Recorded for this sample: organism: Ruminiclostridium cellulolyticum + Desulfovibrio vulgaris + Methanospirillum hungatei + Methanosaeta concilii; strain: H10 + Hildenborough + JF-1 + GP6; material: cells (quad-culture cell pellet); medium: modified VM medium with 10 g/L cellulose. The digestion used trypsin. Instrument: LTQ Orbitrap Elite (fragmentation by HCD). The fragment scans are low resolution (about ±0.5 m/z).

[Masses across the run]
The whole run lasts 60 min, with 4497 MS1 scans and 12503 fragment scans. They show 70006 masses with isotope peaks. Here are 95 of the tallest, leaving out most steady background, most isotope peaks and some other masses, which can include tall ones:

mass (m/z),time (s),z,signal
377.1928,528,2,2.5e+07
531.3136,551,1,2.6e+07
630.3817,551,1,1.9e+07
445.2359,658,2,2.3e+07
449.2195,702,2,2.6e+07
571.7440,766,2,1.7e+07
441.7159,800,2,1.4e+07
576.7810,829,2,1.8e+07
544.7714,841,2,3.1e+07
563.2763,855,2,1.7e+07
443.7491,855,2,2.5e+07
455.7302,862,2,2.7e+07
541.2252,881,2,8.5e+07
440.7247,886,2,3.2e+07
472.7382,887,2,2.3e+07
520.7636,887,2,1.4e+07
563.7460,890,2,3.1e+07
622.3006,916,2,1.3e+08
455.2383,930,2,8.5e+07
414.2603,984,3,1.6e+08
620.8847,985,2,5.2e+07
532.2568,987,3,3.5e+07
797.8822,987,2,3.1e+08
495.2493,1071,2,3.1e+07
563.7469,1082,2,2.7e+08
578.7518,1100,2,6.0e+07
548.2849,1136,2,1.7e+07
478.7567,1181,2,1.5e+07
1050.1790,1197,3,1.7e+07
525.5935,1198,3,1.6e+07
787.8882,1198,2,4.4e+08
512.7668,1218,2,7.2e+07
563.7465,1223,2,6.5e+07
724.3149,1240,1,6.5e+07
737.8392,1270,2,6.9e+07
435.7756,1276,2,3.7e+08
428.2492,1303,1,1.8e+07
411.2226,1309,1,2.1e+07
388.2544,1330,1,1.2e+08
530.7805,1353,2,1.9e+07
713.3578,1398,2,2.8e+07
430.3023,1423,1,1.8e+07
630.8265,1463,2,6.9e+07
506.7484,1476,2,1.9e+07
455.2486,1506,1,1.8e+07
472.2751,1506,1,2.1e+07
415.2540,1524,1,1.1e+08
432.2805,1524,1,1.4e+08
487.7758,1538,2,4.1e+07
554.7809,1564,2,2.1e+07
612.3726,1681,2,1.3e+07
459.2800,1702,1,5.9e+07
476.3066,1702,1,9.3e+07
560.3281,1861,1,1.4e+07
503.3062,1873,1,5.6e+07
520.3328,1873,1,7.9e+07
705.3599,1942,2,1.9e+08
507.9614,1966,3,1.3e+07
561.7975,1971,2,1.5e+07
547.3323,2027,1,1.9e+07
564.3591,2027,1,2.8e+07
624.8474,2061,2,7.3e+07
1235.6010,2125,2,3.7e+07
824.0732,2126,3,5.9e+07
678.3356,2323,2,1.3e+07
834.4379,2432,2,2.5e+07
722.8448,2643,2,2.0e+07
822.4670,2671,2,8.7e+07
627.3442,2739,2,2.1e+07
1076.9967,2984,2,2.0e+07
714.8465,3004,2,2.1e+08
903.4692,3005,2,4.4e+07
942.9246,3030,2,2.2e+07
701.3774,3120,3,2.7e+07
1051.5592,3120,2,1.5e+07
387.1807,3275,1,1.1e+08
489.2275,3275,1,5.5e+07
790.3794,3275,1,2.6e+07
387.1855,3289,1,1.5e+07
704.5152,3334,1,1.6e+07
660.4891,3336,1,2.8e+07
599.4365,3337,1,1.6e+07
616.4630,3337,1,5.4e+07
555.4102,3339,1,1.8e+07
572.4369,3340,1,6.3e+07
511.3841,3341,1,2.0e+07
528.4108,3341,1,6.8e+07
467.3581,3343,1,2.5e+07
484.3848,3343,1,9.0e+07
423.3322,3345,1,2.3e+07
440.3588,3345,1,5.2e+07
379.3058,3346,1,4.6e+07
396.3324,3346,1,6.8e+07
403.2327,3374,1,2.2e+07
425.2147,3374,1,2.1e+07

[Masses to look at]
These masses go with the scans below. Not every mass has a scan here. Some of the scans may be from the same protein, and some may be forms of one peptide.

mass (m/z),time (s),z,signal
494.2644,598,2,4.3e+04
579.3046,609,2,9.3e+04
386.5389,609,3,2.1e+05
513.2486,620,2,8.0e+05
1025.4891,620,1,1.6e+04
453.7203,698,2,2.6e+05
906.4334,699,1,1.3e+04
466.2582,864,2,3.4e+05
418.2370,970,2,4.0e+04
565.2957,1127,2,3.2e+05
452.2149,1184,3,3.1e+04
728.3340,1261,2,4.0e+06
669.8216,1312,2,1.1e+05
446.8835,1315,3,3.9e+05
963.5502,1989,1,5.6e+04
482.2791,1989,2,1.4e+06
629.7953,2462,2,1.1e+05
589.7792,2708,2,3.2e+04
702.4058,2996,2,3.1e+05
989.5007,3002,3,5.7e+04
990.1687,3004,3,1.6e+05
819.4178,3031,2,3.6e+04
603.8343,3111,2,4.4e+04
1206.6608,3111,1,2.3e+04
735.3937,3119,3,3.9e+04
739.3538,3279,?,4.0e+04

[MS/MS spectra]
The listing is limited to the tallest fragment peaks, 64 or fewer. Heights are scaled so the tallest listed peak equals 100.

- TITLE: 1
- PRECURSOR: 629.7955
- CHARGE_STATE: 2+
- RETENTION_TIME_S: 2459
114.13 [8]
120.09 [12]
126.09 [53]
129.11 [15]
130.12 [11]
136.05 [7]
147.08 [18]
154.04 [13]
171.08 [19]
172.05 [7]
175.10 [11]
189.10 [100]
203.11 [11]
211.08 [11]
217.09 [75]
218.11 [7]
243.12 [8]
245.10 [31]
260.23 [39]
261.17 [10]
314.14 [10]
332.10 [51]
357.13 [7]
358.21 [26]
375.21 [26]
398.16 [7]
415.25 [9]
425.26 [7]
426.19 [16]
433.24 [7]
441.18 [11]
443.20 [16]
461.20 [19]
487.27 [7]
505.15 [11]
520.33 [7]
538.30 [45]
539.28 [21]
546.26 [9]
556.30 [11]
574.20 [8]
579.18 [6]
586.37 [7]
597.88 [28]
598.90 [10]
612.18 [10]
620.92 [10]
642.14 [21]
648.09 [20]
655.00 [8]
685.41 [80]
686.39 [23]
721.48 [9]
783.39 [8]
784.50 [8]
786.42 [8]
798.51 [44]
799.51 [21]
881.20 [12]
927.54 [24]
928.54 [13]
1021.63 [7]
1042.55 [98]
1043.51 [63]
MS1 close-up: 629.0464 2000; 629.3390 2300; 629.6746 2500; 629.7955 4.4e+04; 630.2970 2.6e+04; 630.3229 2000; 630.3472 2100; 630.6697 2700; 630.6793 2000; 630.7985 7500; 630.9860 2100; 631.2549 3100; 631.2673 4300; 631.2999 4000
Proposed sequence: SEDELFYDLK
Chance of being right: 99%
Source protein: Phenylalanine--tRNA ligase beta subunit (pheT, B8I1X1)
Fragment ions:
m/z 189.10: a2
m/z 1042.55: y8
m/z 685.41: y5
m/z 217.09: b2
m/z 1043.51: y8 iso1
m/z 332.10: b3
m/z 538.30: y4
m/z 798.51: y6
m/z 260.23: y2
m/z 375.21: y3
m/z 358.21: y3-NH3
m/z 927.54: y7
m/z 686.39: y5 iso1
m/z 539.28: y4 iso1
m/z 799.51: y6 iso1
m/z 461.20: b4
m/z 147.08: y1
m/z 443.20: b4-H2O
m/z 129.11: y1-H2O
m/z 928.54: y7 iso1
m/z 120.09: imm F
m/z 556.30: b5-H2O
m/z 314.14: b3-H2O
m/z 620.92: parent-H2O(2+)
m/z 546.26: a5
m/z 721.48: b6
m/z 574.20: b5
m/z 357.13: y3-H2O
m/z 586.37: y9(2+)
m/z 520.33: y4-H2O
m/z 433.24: a4
m/z 136.05: imm Y

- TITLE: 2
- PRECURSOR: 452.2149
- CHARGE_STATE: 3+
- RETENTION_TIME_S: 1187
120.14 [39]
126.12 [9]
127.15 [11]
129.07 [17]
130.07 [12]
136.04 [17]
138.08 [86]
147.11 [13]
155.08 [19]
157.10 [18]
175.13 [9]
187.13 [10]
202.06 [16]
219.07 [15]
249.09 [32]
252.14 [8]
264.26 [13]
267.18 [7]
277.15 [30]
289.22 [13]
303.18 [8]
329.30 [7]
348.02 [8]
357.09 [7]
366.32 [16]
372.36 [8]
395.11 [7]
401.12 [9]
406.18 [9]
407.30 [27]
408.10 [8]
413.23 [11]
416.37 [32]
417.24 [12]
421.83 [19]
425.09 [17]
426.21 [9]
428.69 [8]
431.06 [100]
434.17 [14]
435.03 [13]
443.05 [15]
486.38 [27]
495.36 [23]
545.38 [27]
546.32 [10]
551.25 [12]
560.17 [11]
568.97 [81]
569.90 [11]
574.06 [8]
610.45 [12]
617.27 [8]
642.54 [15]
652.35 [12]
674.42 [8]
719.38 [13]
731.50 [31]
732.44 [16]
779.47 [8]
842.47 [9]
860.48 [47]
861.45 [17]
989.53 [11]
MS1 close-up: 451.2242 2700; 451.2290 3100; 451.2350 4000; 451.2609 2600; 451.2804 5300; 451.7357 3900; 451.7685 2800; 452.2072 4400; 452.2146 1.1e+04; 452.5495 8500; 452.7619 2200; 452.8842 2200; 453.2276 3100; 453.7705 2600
Proposed sequence: AM[Oxidation]FEEGEELRK
Chance of being right: 99%
Source protein: Aminotransferase class I and II (Ccel_1965, B8I3H0)
Fragment ions:
m/z 431.06: y7(2+)
m/z 568.97: y9(2+)
m/z 860.48: y7
m/z 120.14: imm F
m/z 416.37: y3
m/z 731.50: y6
m/z 545.38: y4
m/z 495.36: y8(2+) or b4
m/z 861.45: y7 iso1
m/z 732.44: y6 iso1
m/z 366.32: y6(2+) or b3
m/z 219.07: b2
m/z 642.54: y10(2+)
m/z 147.11: y1
m/z 417.24: y3 iso1
m/z 989.53: y8
m/z 546.32: y4 iso1
m/z 842.47: y7-H2O
m/z 303.18: y2
m/z 674.42: y5
m/z 428.69: y10(3+)

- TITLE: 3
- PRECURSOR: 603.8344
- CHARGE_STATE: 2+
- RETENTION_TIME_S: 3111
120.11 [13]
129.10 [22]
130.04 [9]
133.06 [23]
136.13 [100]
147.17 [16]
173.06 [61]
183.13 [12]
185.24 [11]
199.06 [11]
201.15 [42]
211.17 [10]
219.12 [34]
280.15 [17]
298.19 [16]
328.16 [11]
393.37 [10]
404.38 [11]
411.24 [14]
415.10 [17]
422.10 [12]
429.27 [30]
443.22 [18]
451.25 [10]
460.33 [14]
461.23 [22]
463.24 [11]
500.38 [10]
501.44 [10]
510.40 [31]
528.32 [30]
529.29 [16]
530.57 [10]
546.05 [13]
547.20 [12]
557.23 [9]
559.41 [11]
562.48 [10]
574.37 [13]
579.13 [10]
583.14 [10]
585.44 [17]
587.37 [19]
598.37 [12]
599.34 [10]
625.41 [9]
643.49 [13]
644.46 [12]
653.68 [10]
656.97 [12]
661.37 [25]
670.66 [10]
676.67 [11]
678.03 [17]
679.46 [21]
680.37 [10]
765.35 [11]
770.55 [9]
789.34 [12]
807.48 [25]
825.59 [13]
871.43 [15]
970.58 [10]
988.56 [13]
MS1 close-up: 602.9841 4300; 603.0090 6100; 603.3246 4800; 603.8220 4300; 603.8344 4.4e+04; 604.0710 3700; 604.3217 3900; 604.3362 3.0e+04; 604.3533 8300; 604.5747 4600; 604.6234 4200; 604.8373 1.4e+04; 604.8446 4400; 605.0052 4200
Proposed sequence: TVLDVPLSYLS
Chance of being right: 99%
Source protein: Meso-diaminopimelate D-dehydrogenase (Ccel_2533, B8I696)
Fragment ions:
m/z 136.13: imm Y
m/z 173.06: a2
m/z 201.15: b2
m/z 219.12: y2
m/z 510.40: b5-H2O
m/z 528.32: b5
m/z 429.27: b4
m/z 807.48: b8-H2O
m/z 661.37: y6-H2O
m/z 679.46: y6
m/z 411.24: b4-H2O
m/z 988.56: b9
m/z 825.59: b8
m/z 183.13: b2-H2O
m/z 680.37: y6 iso1
m/z 451.25: y4-H2O
m/z 970.58: b9-H2O
m/z 625.41: b6

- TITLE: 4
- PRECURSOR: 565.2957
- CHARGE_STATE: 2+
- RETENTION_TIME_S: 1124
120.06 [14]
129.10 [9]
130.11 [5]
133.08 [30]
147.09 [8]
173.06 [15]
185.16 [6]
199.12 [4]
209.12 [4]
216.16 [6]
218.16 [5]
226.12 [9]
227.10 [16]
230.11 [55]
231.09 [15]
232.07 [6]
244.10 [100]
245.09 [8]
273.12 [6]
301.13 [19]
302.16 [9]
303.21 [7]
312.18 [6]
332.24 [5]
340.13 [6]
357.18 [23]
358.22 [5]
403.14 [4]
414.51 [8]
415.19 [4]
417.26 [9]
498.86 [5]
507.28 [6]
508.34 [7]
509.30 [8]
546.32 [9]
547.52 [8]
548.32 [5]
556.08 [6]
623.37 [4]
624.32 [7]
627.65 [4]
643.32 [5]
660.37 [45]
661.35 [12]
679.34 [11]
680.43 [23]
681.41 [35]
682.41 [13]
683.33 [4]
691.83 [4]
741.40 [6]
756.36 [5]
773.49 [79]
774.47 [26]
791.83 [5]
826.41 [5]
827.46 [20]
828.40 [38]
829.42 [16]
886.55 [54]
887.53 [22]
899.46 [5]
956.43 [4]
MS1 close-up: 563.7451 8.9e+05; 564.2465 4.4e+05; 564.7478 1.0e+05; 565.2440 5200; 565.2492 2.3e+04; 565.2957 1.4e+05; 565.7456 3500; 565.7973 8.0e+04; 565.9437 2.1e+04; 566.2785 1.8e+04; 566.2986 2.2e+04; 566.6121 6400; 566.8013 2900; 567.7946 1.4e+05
Proposed sequence: QDLLNLEER
Chance of being right: 95%
Source protein: Methylated-DNA--protein-cysteine methyltransferase (Mhun_0964, Q2FPE7, Methanospirillum hungatei)
Fragment ions:
m/z 244.10: b2
m/z 773.49: y6
m/z 886.55: y7
m/z 660.37: y5
m/z 774.47: y6 iso1
m/z 680.43: b6-NH3
m/z 357.18: b3
m/z 887.53: y7 iso1
m/z 227.10: b2-NH3
m/z 661.35: y5 iso1
m/z 679.34: b6-H2O
m/z 546.32: y4
m/z 226.12: b2-H2O
m/z 216.16: a2
m/z 340.13: b3-NH3
m/z 826.41: b7
m/z 756.36: y6-NH3
m/z 358.22: b3 iso1
m/z 643.32: y5-NH3
m/z 415.19: y3-H2O

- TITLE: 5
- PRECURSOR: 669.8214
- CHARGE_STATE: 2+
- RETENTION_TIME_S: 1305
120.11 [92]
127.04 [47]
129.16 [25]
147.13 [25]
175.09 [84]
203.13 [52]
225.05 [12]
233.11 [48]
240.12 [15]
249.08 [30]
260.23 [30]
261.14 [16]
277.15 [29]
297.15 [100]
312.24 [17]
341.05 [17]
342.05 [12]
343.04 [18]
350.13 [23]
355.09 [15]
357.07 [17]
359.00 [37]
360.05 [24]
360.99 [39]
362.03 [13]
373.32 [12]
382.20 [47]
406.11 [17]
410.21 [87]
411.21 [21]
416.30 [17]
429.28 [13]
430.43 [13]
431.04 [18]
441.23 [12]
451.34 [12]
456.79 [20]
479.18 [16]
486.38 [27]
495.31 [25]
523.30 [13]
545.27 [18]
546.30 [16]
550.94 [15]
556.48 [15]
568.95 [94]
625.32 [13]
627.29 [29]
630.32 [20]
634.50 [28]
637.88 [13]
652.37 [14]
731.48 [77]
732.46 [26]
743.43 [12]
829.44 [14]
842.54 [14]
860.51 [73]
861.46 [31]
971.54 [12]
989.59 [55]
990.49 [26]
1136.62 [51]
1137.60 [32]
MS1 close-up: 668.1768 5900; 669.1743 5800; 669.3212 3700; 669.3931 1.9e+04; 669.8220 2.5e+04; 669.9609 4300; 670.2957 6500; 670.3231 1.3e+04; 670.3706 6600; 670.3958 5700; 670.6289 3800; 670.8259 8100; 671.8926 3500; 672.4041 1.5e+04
Compared with scan 2, this peptide measures about 15.99 Da lighter. Recurring here: that scan's y1, y3, y4, y6, y7, y7(2+), y8 and y9(2+). Moved by the same mass, divided by the ion's charge: scan 2's b2 to 203.13, y10(2+) to 634.50.
Proposed sequence: AMFEEGEELRK
Chance of being right: 99%
Source protein: Aminotransferase class I and II (Ccel_1965, B8I3H0)
Fragment ions:
m/z 568.95: y9(2+)
m/z 120.11: imm F
m/z 175.09: a2
m/z 731.48: y6
m/z 860.51: y7
m/z 989.59: y8
m/z 203.13: b2
m/z 1136.62: y9
m/z 1137.60: y9 iso1
m/z 861.46: y7 iso1
m/z 634.50: y10(2+)
m/z 990.49: y8 iso1
m/z 732.46: y6 iso1
m/z 129.16: y1-H2O
m/z 147.13: y1
m/z 495.31: y8(2+)
m/z 350.13: b3
m/z 545.27: y4
m/z 431.04: y7(2+)
m/z 416.30: y3
m/z 479.18: b4
m/z 971.54: y8-H2O
m/z 451.34: a4

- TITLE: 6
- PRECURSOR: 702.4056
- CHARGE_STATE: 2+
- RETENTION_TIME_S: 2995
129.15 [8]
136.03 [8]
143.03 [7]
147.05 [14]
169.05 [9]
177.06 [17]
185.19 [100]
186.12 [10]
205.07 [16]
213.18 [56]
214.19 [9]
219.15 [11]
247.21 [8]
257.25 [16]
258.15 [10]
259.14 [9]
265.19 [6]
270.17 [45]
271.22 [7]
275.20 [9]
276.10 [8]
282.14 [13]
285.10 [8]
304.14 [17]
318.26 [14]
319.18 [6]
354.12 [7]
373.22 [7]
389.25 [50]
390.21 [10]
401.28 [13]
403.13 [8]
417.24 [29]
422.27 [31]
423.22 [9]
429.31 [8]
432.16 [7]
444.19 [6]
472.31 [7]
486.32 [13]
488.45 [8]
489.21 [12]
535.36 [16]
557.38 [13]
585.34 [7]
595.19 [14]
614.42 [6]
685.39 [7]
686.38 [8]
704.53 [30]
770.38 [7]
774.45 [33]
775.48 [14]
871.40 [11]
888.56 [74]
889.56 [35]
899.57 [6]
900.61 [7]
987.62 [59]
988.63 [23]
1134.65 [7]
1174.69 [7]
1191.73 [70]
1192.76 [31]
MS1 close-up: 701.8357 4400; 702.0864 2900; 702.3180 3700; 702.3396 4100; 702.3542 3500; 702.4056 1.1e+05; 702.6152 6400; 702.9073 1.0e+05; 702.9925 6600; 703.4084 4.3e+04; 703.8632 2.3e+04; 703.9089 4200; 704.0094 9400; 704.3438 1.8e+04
Proposed sequence: VLGFVNAPALFQK
Chance of being right: 99%
Source protein: Aminotransferase class I and II (Ccel_1965, B8I3H0)
Fragment ions:
m/z 185.19: a2
m/z 888.56: y8
m/z 1191.73: y11
m/z 987.62: y9
m/z 213.18: b2
m/z 389.25: a4
m/z 270.17: b3
m/z 889.56: y8 iso1
m/z 774.45: y7
m/z 422.27: y3
m/z 1192.76: y11 iso1
m/z 417.24: b4
m/z 988.63: y9 iso1
m/z 257.25: y2-H2O
m/z 535.36: y4
m/z 775.48: y7 iso1
m/z 147.05: y1
m/z 871.40: y8-NH3
m/z 275.20: y2
m/z 423.22: y3 iso1
m/z 129.15: y1-H2O
m/z 686.38: y6-NH3
m/z 1134.65: y10
m/z 685.39: y6-H2O
m/z 1174.69: y11-NH3

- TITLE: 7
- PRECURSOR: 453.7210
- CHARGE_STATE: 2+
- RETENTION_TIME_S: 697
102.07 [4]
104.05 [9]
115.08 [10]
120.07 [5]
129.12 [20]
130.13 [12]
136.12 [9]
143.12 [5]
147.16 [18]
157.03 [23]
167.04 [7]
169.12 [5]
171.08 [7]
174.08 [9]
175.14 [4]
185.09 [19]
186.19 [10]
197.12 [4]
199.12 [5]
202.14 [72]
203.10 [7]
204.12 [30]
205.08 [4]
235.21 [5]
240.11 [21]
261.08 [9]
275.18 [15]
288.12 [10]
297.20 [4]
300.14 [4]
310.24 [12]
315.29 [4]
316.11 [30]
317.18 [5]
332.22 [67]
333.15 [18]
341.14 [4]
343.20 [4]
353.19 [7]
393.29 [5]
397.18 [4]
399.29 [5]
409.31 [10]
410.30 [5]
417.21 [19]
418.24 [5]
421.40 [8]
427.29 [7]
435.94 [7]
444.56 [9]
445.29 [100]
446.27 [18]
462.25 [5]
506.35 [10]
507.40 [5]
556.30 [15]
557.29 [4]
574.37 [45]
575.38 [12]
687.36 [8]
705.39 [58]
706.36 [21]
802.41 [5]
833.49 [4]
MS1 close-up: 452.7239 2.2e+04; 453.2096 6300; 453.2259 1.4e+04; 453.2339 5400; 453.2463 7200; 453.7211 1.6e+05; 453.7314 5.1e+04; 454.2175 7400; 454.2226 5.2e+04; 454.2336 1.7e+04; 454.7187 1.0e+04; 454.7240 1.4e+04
Proposed sequence: SNMEIGAGK
Chance of being right: 99%
Source protein: Large ribosomal subunit protein uL23 (rplW, B8I7Y1)
Fragment ions:
m/z 445.29: y5
m/z 202.14: b2
m/z 332.22: y4
m/z 705.39: y7
m/z 574.37: y6
m/z 316.11: b3-NH3
m/z 204.12: y2
m/z 706.36: y7 iso1
m/z 129.12: y1-H2O
m/z 185.09: b2-NH3
m/z 147.16: y1
m/z 446.27: y5 iso1
m/z 333.15: b3
m/z 556.30: y6-H2O
m/z 275.18: y3
m/z 575.38: y6 iso1
m/z 174.08: a2
m/z 444.56: parent-H2O(2+)
m/z 104.05: imm M
m/z 687.36: y7-H2O
m/z 353.19: y7(2+)
m/z 427.29: y5-H2O
m/z 462.25: b4
m/z 802.41: y8-NH3

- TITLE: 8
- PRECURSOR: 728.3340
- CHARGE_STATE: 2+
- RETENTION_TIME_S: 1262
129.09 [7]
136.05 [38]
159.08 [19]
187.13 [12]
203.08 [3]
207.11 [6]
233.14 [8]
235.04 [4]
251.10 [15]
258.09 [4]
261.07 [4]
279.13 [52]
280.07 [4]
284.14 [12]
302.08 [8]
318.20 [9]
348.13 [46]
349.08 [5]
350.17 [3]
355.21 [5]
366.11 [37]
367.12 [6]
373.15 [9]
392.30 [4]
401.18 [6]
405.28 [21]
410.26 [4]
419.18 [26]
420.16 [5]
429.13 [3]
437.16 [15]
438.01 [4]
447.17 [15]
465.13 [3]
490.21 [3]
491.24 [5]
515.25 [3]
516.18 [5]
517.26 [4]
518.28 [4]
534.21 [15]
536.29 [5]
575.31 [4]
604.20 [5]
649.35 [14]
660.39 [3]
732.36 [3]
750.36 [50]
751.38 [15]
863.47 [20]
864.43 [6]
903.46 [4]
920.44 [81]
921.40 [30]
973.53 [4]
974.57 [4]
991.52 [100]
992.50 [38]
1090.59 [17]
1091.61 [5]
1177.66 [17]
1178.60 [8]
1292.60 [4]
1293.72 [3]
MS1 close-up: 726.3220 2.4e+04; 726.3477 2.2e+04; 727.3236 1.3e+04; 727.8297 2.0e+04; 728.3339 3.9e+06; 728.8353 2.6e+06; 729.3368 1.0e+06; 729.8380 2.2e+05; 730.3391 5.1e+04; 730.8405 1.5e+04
Proposed sequence: [Acetyl]-SGMM[Oxidation]DTLKNSWK
Chance of being right: 50%
Source protein: Protein translocase subunit SecY (secY, B8I7Z9), if the peptide is right
Fragment ions:
m/z 991.52: y8
m/z 992.50: y8 iso1
m/z 534.21: y4
m/z 437.16: a4
m/z 447.17: b4-H2O
m/z 187.13: b2
m/z 318.20: b3
m/z 129.09: y1-H2O
m/z 516.18: y4-H2O
m/z 1292.60: b11-NH3
m/z 973.53: y8-H2O
m/z 465.13: b4
m/z 1293.72: b11-NH3 iso1

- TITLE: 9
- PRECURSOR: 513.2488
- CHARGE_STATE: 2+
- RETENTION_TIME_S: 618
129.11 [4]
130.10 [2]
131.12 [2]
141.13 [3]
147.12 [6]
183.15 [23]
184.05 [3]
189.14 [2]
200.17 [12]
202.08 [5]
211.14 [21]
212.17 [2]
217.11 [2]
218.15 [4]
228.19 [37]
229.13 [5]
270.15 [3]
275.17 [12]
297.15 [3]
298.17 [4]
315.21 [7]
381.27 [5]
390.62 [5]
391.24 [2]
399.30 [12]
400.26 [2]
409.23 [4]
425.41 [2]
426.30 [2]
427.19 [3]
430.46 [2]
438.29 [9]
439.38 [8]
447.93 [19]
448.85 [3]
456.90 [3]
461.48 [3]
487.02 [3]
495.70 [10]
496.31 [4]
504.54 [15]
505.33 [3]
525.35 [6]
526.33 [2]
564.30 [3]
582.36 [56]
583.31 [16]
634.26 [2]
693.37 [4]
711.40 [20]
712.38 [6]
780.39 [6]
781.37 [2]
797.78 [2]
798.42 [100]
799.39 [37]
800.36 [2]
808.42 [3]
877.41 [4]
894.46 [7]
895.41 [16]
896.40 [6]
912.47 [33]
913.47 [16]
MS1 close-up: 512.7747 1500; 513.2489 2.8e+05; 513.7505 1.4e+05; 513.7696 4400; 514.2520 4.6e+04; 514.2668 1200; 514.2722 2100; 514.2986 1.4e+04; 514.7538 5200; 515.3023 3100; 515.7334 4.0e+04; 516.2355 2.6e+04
Proposed sequence: LNSEGSYGAK
Chance of being right: 99%
Source protein: Meso-diaminopimelate D-dehydrogenase (Ccel_2533, B8I696)
Fragment ions:
m/z 798.42: y8
m/z 582.36: y6
m/z 228.19: b2
m/z 799.39: y8 iso1
m/z 912.47: y9
m/z 211.14: b2-NH3
m/z 711.40: y7
m/z 447.93: y9-H2O(2+)
m/z 583.31: y6 iso1
m/z 895.41: y9-NH3
m/z 913.47: y9 iso1
m/z 504.54: parent-H2O(2+)
m/z 200.17: a2 or y2-H2O
m/z 275.17: y3
m/z 438.29: y4
m/z 315.21: b3
m/z 894.46: y9-H2O
m/z 525.35: y5
m/z 147.12: y1
m/z 712.38: y7 iso1
m/z 896.40: y9-NH3 iso1
m/z 218.15: y2
m/z 693.37: y7-H2O
m/z 298.17: b3-NH3
m/z 808.42: b8
m/z 427.19: b4-NH3
m/z 297.15: b3-H2O
m/z 564.30: y6-H2O
m/z 526.33: y5 iso1

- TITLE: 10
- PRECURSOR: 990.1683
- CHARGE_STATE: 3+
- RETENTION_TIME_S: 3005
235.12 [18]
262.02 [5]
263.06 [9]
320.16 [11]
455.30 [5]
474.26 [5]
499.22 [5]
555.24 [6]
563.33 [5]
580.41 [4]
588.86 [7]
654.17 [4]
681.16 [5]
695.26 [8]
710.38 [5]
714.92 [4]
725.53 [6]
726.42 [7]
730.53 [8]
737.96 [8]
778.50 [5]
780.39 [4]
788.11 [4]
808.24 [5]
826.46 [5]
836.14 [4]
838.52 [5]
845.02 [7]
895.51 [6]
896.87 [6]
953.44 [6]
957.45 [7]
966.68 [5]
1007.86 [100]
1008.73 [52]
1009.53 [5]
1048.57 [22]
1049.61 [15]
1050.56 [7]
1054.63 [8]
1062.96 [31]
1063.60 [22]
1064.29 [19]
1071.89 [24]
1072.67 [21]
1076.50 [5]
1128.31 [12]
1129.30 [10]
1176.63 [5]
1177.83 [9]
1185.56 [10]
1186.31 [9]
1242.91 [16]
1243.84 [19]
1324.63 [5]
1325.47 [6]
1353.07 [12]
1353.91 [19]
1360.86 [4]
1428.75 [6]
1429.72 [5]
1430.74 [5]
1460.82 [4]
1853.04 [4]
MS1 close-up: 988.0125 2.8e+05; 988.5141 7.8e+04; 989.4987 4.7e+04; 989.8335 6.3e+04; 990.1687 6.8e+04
Proposed sequence: VYGYDNIQPQTLDVALKPLQYNEER via the M+2 peak
Chance of being right: 75%
Not ruled out: VYGYDNIQPQ[Deamidated]TLDVALKPLQYNEER via the M+1 peak - 10%; VYGYDN[Deamidated]IQPQTLDVALKPLQYNEER via the M+1 peak - 5%
The 1 Da shift has two readings: isotope or deamidation.
Source protein: Phenylalanine--tRNA ligase beta subunit (pheT, B8I1X1)
Fragment ions (top candidate):
m/z 1007.86: y17(2+)
m/z 1062.96: y18-H2O(2+) or y18-NH3(2+)
m/z 1071.89: y18(2+)
m/z 1048.57: y8
m/z 235.12: a2
m/z 1242.91: y21(2+)
m/z 1049.61: y8 iso1
m/z 1353.07: y23(2+)
m/z 1128.31: y19(2+)
m/z 320.16: b3
m/z 1185.56: y20(2+)
m/z 263.06: b2
m/z 695.26: b6-NH3
m/z 730.53: y12(2+)
m/z 588.86: y9(2+)
m/z 953.44: b8
m/z 455.30: a4
m/z 1176.63: y9
m/z 681.16: y11(2+)
m/z 838.52: y6
m/z 710.38: y5
m/z 788.11: y13(2+)
m/z 714.92: y18(3+)
m/z 1360.86: y11

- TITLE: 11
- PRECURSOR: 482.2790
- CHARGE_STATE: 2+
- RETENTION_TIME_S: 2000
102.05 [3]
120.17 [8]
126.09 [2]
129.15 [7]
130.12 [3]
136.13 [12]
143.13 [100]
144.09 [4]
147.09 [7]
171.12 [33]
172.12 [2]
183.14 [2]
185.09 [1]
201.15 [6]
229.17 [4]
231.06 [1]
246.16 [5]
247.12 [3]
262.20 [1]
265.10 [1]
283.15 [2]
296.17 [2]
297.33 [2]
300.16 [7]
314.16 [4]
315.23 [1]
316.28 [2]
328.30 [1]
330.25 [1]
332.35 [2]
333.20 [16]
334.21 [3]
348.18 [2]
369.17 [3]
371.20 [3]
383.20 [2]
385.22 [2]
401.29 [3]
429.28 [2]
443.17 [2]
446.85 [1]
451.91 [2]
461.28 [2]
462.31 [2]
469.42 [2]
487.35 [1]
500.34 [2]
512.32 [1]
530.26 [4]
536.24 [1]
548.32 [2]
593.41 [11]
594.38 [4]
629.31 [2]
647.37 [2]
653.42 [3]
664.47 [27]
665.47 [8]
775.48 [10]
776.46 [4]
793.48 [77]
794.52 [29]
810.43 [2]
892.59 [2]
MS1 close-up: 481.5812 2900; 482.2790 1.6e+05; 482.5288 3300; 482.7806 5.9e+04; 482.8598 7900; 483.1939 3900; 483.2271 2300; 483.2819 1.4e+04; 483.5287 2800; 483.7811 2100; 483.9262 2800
Proposed sequence: AVEALFSVK
Chance of being right: 99%
Source protein: Large ribosomal subunit protein uL23 (rplW, B8I7Y1)
Fragment ions:
m/z 143.13: a2
m/z 793.48: y7
m/z 171.12: b2
m/z 794.52: y7 iso1
m/z 664.47: y6
m/z 333.20: y3
m/z 593.41: y5
m/z 775.48: y7-H2O
m/z 665.47: y6 iso1
m/z 120.17: imm F
m/z 147.09: y1
m/z 300.16: b3
m/z 129.15: y1-H2O
m/z 246.16: y2
m/z 229.17: y2-NH3
m/z 594.38: y5 iso1
m/z 371.20: b4
m/z 297.33: y5(2+)
m/z 892.59: y8

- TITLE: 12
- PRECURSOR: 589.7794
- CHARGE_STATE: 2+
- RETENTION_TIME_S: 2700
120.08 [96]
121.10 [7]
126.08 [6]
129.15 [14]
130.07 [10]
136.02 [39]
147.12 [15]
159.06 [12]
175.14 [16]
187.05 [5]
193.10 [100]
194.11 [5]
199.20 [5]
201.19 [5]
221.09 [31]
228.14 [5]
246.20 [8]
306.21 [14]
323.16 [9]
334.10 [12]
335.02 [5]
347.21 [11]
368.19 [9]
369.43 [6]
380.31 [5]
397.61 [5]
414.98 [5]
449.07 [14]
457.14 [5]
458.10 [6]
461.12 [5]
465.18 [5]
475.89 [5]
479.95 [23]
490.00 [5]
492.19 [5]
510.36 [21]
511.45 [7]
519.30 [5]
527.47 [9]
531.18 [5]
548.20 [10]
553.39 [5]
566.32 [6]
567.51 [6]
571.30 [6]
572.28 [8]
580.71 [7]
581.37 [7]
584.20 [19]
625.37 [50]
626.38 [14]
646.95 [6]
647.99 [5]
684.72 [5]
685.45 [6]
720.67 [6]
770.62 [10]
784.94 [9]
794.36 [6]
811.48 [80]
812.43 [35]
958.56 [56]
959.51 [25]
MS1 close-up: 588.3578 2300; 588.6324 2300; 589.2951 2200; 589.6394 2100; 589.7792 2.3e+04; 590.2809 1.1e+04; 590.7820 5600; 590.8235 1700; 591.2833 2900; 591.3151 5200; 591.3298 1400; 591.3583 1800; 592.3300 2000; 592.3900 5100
Proposed sequence: GYFWDYTVK
Chance of being right: 99%
Source protein: PsbP C-terminal domain-containing protein (Ccel_1884, B8I389)
Fragment ions:
m/z 193.10: a2
m/z 120.08: imm F
m/z 811.48: y6
m/z 958.56: y7
m/z 625.37: y5
m/z 136.02: imm Y
m/z 812.43: y6 iso1
m/z 221.09: b2
m/z 959.51: y7 iso1
m/z 479.95: y7(2+)
m/z 510.36: y4
m/z 147.12: y1
m/z 626.38: y5 iso1
m/z 129.15: y1-H2O
m/z 159.06: imm W
m/z 347.21: y3
m/z 368.19: b3
m/z 246.20: y2
m/z 511.45: y4 iso1
m/z 794.36: y6-NH3
m/z 228.14: y2-H2O

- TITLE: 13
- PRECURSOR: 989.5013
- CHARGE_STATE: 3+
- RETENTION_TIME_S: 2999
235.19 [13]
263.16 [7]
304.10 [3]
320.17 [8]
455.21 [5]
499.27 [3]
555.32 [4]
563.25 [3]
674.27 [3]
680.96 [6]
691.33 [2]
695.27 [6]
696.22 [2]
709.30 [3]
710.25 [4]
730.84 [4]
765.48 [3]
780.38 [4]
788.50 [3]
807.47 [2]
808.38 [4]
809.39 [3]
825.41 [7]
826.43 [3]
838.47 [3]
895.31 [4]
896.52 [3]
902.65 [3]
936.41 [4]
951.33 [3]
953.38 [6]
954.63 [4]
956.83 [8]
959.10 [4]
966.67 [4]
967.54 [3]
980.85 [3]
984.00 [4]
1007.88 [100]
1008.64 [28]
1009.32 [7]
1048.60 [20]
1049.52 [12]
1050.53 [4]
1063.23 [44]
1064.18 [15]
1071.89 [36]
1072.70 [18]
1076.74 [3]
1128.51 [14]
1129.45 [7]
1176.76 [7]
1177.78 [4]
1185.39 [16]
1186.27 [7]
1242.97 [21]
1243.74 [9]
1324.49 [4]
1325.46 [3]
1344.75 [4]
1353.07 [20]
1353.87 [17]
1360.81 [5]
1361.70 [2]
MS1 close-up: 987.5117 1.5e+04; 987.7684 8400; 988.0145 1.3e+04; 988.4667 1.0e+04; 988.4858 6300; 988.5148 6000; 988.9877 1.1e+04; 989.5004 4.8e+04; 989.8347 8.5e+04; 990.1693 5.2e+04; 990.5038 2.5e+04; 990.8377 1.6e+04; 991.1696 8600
Proposed sequence: VYGYDNIQPQTLDVALKPLQYNEER
Chance of being right: 99%
Source protein: Phenylalanine--tRNA ligase beta subunit (pheT, B8I1X1)
Fragment ions:
m/z 1007.88: y17(2+)
m/z 1071.89: y18(2+)
m/z 1242.97: y21(2+)
m/z 1353.07: y23(2+)
m/z 1048.60: y8
m/z 1185.39: y20(2+)
m/z 1128.51: y19(2+)
m/z 235.19: a2
m/z 1049.52: y8 iso1
m/z 956.83: y24(3+)
m/z 320.17: b3
m/z 263.16: b2
m/z 825.41: b7
m/z 680.96: y11(2+)
m/z 953.38: b8
m/z 695.27: b6-NH3
m/z 455.21: a4
m/z 1360.81: y11
m/z 808.38: b7-NH3
m/z 710.25: y5
m/z 959.10: y16(2+)
m/z 936.41: b8-NH3
m/z 838.47: y6
m/z 826.43: b7 iso1
m/z 304.10: y2
m/z 807.47: b7-H2O
m/z 1361.70: y11 iso1
m/z 696.22: b6-NH3 iso1

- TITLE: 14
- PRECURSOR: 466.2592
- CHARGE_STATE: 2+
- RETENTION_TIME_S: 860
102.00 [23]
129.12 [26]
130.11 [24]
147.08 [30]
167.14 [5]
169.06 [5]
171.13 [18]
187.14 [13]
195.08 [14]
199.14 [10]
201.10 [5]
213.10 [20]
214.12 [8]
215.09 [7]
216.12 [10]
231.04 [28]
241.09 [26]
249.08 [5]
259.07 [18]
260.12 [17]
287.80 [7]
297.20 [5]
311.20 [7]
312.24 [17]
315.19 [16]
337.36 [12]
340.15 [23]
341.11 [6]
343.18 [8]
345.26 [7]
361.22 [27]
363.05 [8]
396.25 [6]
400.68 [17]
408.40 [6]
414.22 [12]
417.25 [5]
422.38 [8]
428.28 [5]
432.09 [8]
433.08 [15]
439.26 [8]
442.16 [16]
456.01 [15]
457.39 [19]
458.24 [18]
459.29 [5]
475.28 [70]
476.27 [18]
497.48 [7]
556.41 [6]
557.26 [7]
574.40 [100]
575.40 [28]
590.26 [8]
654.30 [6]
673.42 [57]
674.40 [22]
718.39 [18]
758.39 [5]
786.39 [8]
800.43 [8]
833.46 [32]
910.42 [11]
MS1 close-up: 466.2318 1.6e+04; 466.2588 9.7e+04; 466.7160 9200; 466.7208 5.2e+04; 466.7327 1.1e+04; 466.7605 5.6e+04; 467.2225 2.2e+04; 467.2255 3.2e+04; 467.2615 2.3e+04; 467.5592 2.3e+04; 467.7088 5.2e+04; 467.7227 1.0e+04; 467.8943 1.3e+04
Proposed sequence: EEVVNTIK
Chance of being right: 99%
Source protein: Hemerythrin-like metal-binding protein (Ccel_0173, B8I4K7)
Fragment ions:
m/z 574.40: y5
m/z 475.28: y4
m/z 673.42: y6
m/z 147.08: y1
m/z 575.40: y5 iso1
m/z 231.04: a2
m/z 361.22: y3
m/z 129.12: y1-H2O
m/z 241.09: b2-H2O
m/z 340.15: b3-H2O
m/z 102.00: a1
m/z 674.40: y6 iso1
m/z 457.39: parent-H2O(2+)
m/z 259.07: b2
m/z 476.27: y4 iso1
m/z 337.36: y6(2+)
m/z 343.18: y3-H2O
m/z 439.26: b4-H2O
m/z 557.26: y5-NH3
m/z 287.80: y5(2+)
m/z 556.41: y5-H2O
m/z 654.30: b6-H2O

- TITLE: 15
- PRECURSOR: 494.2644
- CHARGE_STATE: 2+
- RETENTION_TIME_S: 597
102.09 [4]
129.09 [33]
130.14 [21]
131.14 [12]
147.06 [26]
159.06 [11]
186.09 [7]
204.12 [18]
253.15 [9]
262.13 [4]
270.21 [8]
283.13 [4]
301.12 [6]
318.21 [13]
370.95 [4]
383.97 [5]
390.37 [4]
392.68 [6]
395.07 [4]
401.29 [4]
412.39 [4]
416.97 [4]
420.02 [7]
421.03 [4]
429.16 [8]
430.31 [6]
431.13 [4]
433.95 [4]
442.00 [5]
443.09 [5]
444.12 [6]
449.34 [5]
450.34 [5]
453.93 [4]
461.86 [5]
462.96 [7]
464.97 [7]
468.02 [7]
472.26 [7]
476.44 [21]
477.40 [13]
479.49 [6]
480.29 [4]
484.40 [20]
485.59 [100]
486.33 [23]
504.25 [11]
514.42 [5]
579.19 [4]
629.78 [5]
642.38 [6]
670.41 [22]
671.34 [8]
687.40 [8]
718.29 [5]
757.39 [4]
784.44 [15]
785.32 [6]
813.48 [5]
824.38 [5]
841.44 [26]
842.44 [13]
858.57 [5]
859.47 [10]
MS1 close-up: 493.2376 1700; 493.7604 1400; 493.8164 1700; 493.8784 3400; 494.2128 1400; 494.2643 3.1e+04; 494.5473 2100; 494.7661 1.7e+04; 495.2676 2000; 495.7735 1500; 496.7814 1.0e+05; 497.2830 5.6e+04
Proposed sequence: IRVDGENGK
Chance of being right: 99%
Source protein: Serine--tRNA ligase (Ccel_3183, B8I0E7)
Fragment ions:
m/z 485.59: parent-H2O(2+)
m/z 129.09: y1-H2O
m/z 147.06: y1
m/z 841.44: b8
m/z 670.41: b6
m/z 484.40: b4
m/z 204.12: y2
m/z 784.44: b7
m/z 318.21: y3
m/z 842.44: b8 iso1
m/z 504.25: y5
m/z 253.15: b2-NH3
m/z 671.34: b6 iso1
m/z 270.21: b2
m/z 642.38: a6
m/z 785.32: b7 iso1
m/z 718.29: y7
m/z 824.38: b8-NH3
m/z 813.48: a8

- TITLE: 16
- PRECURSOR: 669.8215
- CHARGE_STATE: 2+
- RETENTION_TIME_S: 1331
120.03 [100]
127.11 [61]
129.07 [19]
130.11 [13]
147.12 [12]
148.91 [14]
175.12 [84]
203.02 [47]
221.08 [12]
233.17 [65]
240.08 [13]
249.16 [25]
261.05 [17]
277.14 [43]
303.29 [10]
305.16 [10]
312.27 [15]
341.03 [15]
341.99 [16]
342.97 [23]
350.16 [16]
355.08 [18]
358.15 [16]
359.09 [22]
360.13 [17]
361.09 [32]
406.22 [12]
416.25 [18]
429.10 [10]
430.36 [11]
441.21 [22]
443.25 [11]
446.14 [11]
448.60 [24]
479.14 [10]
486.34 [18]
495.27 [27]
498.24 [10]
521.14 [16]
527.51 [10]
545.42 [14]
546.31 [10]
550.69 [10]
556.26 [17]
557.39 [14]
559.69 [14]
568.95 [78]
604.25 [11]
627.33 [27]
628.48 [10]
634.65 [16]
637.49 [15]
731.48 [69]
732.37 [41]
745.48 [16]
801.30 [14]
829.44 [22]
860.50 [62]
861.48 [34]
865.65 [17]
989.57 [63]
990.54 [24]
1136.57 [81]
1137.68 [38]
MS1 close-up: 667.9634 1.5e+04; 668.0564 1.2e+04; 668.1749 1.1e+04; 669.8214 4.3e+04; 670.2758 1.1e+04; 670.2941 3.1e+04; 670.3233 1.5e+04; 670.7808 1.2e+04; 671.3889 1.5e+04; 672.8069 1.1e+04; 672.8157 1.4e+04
Same precursor as scan 5 and at about the same time. Recurring here: scan 5's y3, y4, y6, y7, y8, y8(2+), y9 and y9(2+).
Proposed sequence: AMFEEGEELRK
Chance of being right: 99%
Source protein: Aminotransferase class I and II (Ccel_1965, B8I3H0)
Fragment ions:
m/z 120.03: imm F
m/z 175.12: a2
m/z 1136.57: y9
m/z 568.95: y9(2+)
m/z 731.48: y6
m/z 989.57: y8
m/z 860.50: y7
m/z 203.02: b2
m/z 732.37: y6 iso1
m/z 1137.68: y9 iso1
m/z 861.48: y7 iso1
m/z 495.27: y8(2+)
m/z 990.54: y8 iso1
m/z 129.07: y1-H2O
m/z 416.25: y3
m/z 350.16: b3
m/z 545.42: y4
m/z 147.12: y1
m/z 479.14: b4
m/z 303.29: y2

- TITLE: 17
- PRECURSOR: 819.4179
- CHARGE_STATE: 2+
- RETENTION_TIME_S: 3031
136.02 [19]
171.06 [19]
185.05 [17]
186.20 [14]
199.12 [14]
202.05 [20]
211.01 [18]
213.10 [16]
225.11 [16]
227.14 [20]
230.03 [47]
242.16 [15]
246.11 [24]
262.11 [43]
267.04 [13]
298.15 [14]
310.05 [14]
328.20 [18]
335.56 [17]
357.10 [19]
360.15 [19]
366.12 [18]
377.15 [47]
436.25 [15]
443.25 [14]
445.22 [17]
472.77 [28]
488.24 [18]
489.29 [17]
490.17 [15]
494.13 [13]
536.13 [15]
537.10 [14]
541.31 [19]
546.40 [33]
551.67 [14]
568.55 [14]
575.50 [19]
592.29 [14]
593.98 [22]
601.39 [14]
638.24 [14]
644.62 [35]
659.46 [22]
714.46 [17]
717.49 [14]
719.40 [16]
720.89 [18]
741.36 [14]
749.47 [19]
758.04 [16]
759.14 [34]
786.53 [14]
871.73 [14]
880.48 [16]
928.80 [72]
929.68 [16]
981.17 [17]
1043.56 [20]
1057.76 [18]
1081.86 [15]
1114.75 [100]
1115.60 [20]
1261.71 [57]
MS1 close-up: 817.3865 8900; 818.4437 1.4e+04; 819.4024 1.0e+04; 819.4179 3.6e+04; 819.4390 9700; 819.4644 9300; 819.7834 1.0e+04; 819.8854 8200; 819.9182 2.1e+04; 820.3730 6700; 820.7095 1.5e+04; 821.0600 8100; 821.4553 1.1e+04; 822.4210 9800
Proposed sequence: NDFFGEGLNGVLISR
Chance of being right: 99%
Source protein: Glycogen synthase (glgA, B8I190)
Fragment ions:
m/z 1114.75: y11
m/z 928.80: y9
m/z 1261.71: y12
m/z 377.15: b3
m/z 230.03: b2
m/z 262.11: y2
m/z 644.62: y6
m/z 1115.60: y11 iso1
m/z 202.05: a2
m/z 360.15: b3-NH3
m/z 488.24: y4
m/z 1057.76: y10
m/z 880.48: b8
m/z 929.68: y9 iso1
m/z 213.10: b2-NH3
m/z 436.25: y8(2+)
m/z 871.73: y8

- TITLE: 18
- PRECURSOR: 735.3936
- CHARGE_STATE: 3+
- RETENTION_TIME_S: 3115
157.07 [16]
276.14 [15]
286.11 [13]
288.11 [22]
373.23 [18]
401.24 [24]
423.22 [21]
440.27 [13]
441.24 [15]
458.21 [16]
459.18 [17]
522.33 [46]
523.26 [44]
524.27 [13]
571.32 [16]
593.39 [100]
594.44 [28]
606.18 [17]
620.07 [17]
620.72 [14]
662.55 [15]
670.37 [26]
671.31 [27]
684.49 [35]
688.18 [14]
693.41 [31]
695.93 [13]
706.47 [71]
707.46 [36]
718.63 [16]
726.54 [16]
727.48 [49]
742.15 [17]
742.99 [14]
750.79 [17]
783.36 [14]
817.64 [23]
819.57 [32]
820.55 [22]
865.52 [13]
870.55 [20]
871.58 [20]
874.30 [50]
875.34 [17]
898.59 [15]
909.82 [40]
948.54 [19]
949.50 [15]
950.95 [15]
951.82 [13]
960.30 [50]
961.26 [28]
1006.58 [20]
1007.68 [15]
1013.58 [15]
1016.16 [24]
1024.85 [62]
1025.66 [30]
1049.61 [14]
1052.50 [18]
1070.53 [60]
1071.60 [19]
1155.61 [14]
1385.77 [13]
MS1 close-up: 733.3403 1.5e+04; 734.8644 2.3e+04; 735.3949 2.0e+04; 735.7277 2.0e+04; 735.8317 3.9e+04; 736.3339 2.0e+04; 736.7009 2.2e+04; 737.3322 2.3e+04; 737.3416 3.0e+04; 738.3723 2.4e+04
Proposed sequence: GVETAIRQNADTELIAVFTR
Chance of being right: 99%
Source protein: Meso-diaminopimelate D-dehydrogenase (Ccel_2533, B8I696)
Fragment ions:
m/z 593.39: y5
m/z 706.47: y6
m/z 1024.85: y18(2+)
m/z 874.30: y15(2+)
m/z 960.30: y17(2+)
m/z 727.48: b7
m/z 522.33: y4
m/z 909.82: y16(2+)
m/z 707.46: y6 iso1
m/z 684.49: b13-H2O(2+)
m/z 819.57: y7
m/z 693.41: b13(2+)
m/z 594.44: y5 iso1
m/z 817.64: y14(2+)
m/z 423.22: y3
m/z 1006.58: b19-H2O(2+)
m/z 948.54: y8
m/z 620.07: b12-H2O(2+)
m/z 458.21: b5
m/z 157.07: b2 or y1-H2O
m/z 571.32: b6
m/z 276.14: y2
m/z 1155.61: b11
m/z 1049.61: y9
m/z 286.11: b3
m/z 1385.77: b13
m/z 440.27: b5-H2O

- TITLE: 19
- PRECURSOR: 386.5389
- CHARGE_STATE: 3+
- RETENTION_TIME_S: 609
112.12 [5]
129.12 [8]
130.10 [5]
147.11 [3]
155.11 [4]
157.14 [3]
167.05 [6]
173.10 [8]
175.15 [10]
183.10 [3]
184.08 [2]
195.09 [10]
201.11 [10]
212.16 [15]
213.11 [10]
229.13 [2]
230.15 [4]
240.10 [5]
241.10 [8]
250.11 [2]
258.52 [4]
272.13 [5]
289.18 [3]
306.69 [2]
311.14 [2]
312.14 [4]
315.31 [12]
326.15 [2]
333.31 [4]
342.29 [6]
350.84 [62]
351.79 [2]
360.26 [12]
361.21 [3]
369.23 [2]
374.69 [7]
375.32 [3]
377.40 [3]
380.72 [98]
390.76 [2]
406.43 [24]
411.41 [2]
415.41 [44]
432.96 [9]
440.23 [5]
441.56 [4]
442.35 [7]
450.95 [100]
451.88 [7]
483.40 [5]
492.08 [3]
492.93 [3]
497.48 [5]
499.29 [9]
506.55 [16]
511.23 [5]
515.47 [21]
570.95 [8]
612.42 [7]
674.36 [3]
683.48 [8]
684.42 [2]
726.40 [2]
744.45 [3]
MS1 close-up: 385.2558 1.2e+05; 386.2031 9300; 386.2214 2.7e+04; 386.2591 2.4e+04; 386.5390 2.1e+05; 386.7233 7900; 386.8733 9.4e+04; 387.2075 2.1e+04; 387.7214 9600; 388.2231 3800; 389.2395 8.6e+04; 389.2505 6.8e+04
Proposed sequence: QEAEALRANR
Chance of being right: 99%
Source protein: Serine--tRNA ligase (Ccel_3183, B8I0E7)
Fragment ions:
m/z 450.95: y8(2+)
m/z 380.72: parent-H2O(3+)
m/z 350.84: y6(2+)
m/z 415.41: y7(2+)
m/z 406.43: y7-H2O(2+)
m/z 515.47: y9(2+)
m/z 315.31: y5(2+)
m/z 360.26: y3
m/z 175.15: y1
m/z 499.29: y4-NH3
m/z 241.10: b2-NH3
m/z 240.10: b2-H2O
m/z 230.15: a2
m/z 289.18: y2
m/z 361.21: y3 iso1
m/z 311.14: b3-H2O

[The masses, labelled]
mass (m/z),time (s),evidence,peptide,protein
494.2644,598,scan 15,IRVDGENGK,Serine--tRNA ligase (B8I0E7)
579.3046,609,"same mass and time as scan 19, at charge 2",QEAEALRANR,Serine--tRNA ligase (B8I0E7)
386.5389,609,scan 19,QEAEALRANR,Serine--tRNA ligase (B8I0E7)
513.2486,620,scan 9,LNSEGSYGAK,Meso-diaminopimelate D-dehydrogenase (B8I696)
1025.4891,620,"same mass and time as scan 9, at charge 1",LNSEGSYGAK,Meso-diaminopimelate D-dehydrogenase (B8I696)
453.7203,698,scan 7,SNMEIGAGK,rplW
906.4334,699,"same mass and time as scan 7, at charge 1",SNMEIGAGK,rplW
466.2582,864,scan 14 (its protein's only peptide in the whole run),EEVVNTIK,Hemerythrin-like metal-binding protein (B8I4K7) (rests on one peptide)
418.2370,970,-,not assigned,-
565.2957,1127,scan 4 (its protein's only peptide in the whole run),QDLLNLEER,Methylated-DNA--protein-cysteine methyltransferase (Q2FPE7) (rests on one peptide)
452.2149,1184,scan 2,AM[Oxidation]FEEGEELRK,Aminotransferase class I and II (B8I3H0)
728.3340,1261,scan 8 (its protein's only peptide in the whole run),[Acetyl]-SGMM[Oxidation]DTLKNSWK (only a guess),"secY, if the peptide is right (rests on one peptide)"
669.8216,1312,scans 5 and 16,AMFEEGEELRK,Aminotransferase class I and II (B8I3H0)
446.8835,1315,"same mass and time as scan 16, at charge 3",AMFEEGEELRK,Aminotransferase class I and II (B8I3H0)
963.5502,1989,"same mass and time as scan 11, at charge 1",AVEALFSVK,rplW
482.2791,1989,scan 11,AVEALFSVK,rplW
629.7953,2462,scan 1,SEDELFYDLK,pheT
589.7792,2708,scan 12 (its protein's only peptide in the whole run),GYFWDYTVK,PsbP C-terminal domain-containing protein (B8I389) (rests on one peptide)
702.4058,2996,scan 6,VLGFVNAPALFQK,Aminotransferase class I and II (B8I3H0)
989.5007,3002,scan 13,VYGYDNIQPQTLDVALKPLQYNEER,pheT
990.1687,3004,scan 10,VYGYDNIQPQTLDVALKPLQYNEER via the M+2 peak (uncertain),pheT
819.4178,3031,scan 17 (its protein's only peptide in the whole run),NDFFGEGLNGVLISR,glgA (rests on one peptide)
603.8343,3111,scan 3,TVLDVPLSYLS,Meso-diaminopimelate D-dehydrogenase (B8I696)
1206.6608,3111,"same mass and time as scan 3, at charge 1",TVLDVPLSYLS,Meso-diaminopimelate D-dehydrogenase (B8I696)
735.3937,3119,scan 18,GVETAIRQNADTELIAVFTR,Meso-diaminopimelate D-dehydrogenase (B8I696)
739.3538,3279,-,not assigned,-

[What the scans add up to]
- Scans 1, 10 and 13: 2 peptides of Phenylalanine--tRNA ligase beta subunit (pheT, B8I1X1). These scans cover residues 472-496 and 606-615 of its 793 residues.
- Scans 2, 5, 6 and 16: 2 peptides of Aminotransferase class I and II (Ccel_1965, B8I3H0). These scans cover residues 18-28 and 277-289 of its 393 residues.
- Scans 3, 9 and 18: 3 peptides of Meso-diaminopimelate D-dehydrogenase (Ccel_2533, B8I696). These scans cover residues 17-36 and 297-317 of its 329 residues.
- Scans 7 and 11: 2 peptides of Large ribosomal subunit protein uL23 (rplW, B8I7Y1). These scans cover residues 17-25 and 42-50 of its 117 residues.
- Scans 15 and 19: 2 peptides of Serine--tRNA ligase (Ccel_3183, B8I0E7). These scans cover residues 45-54 and 369-377 of its 425 residues.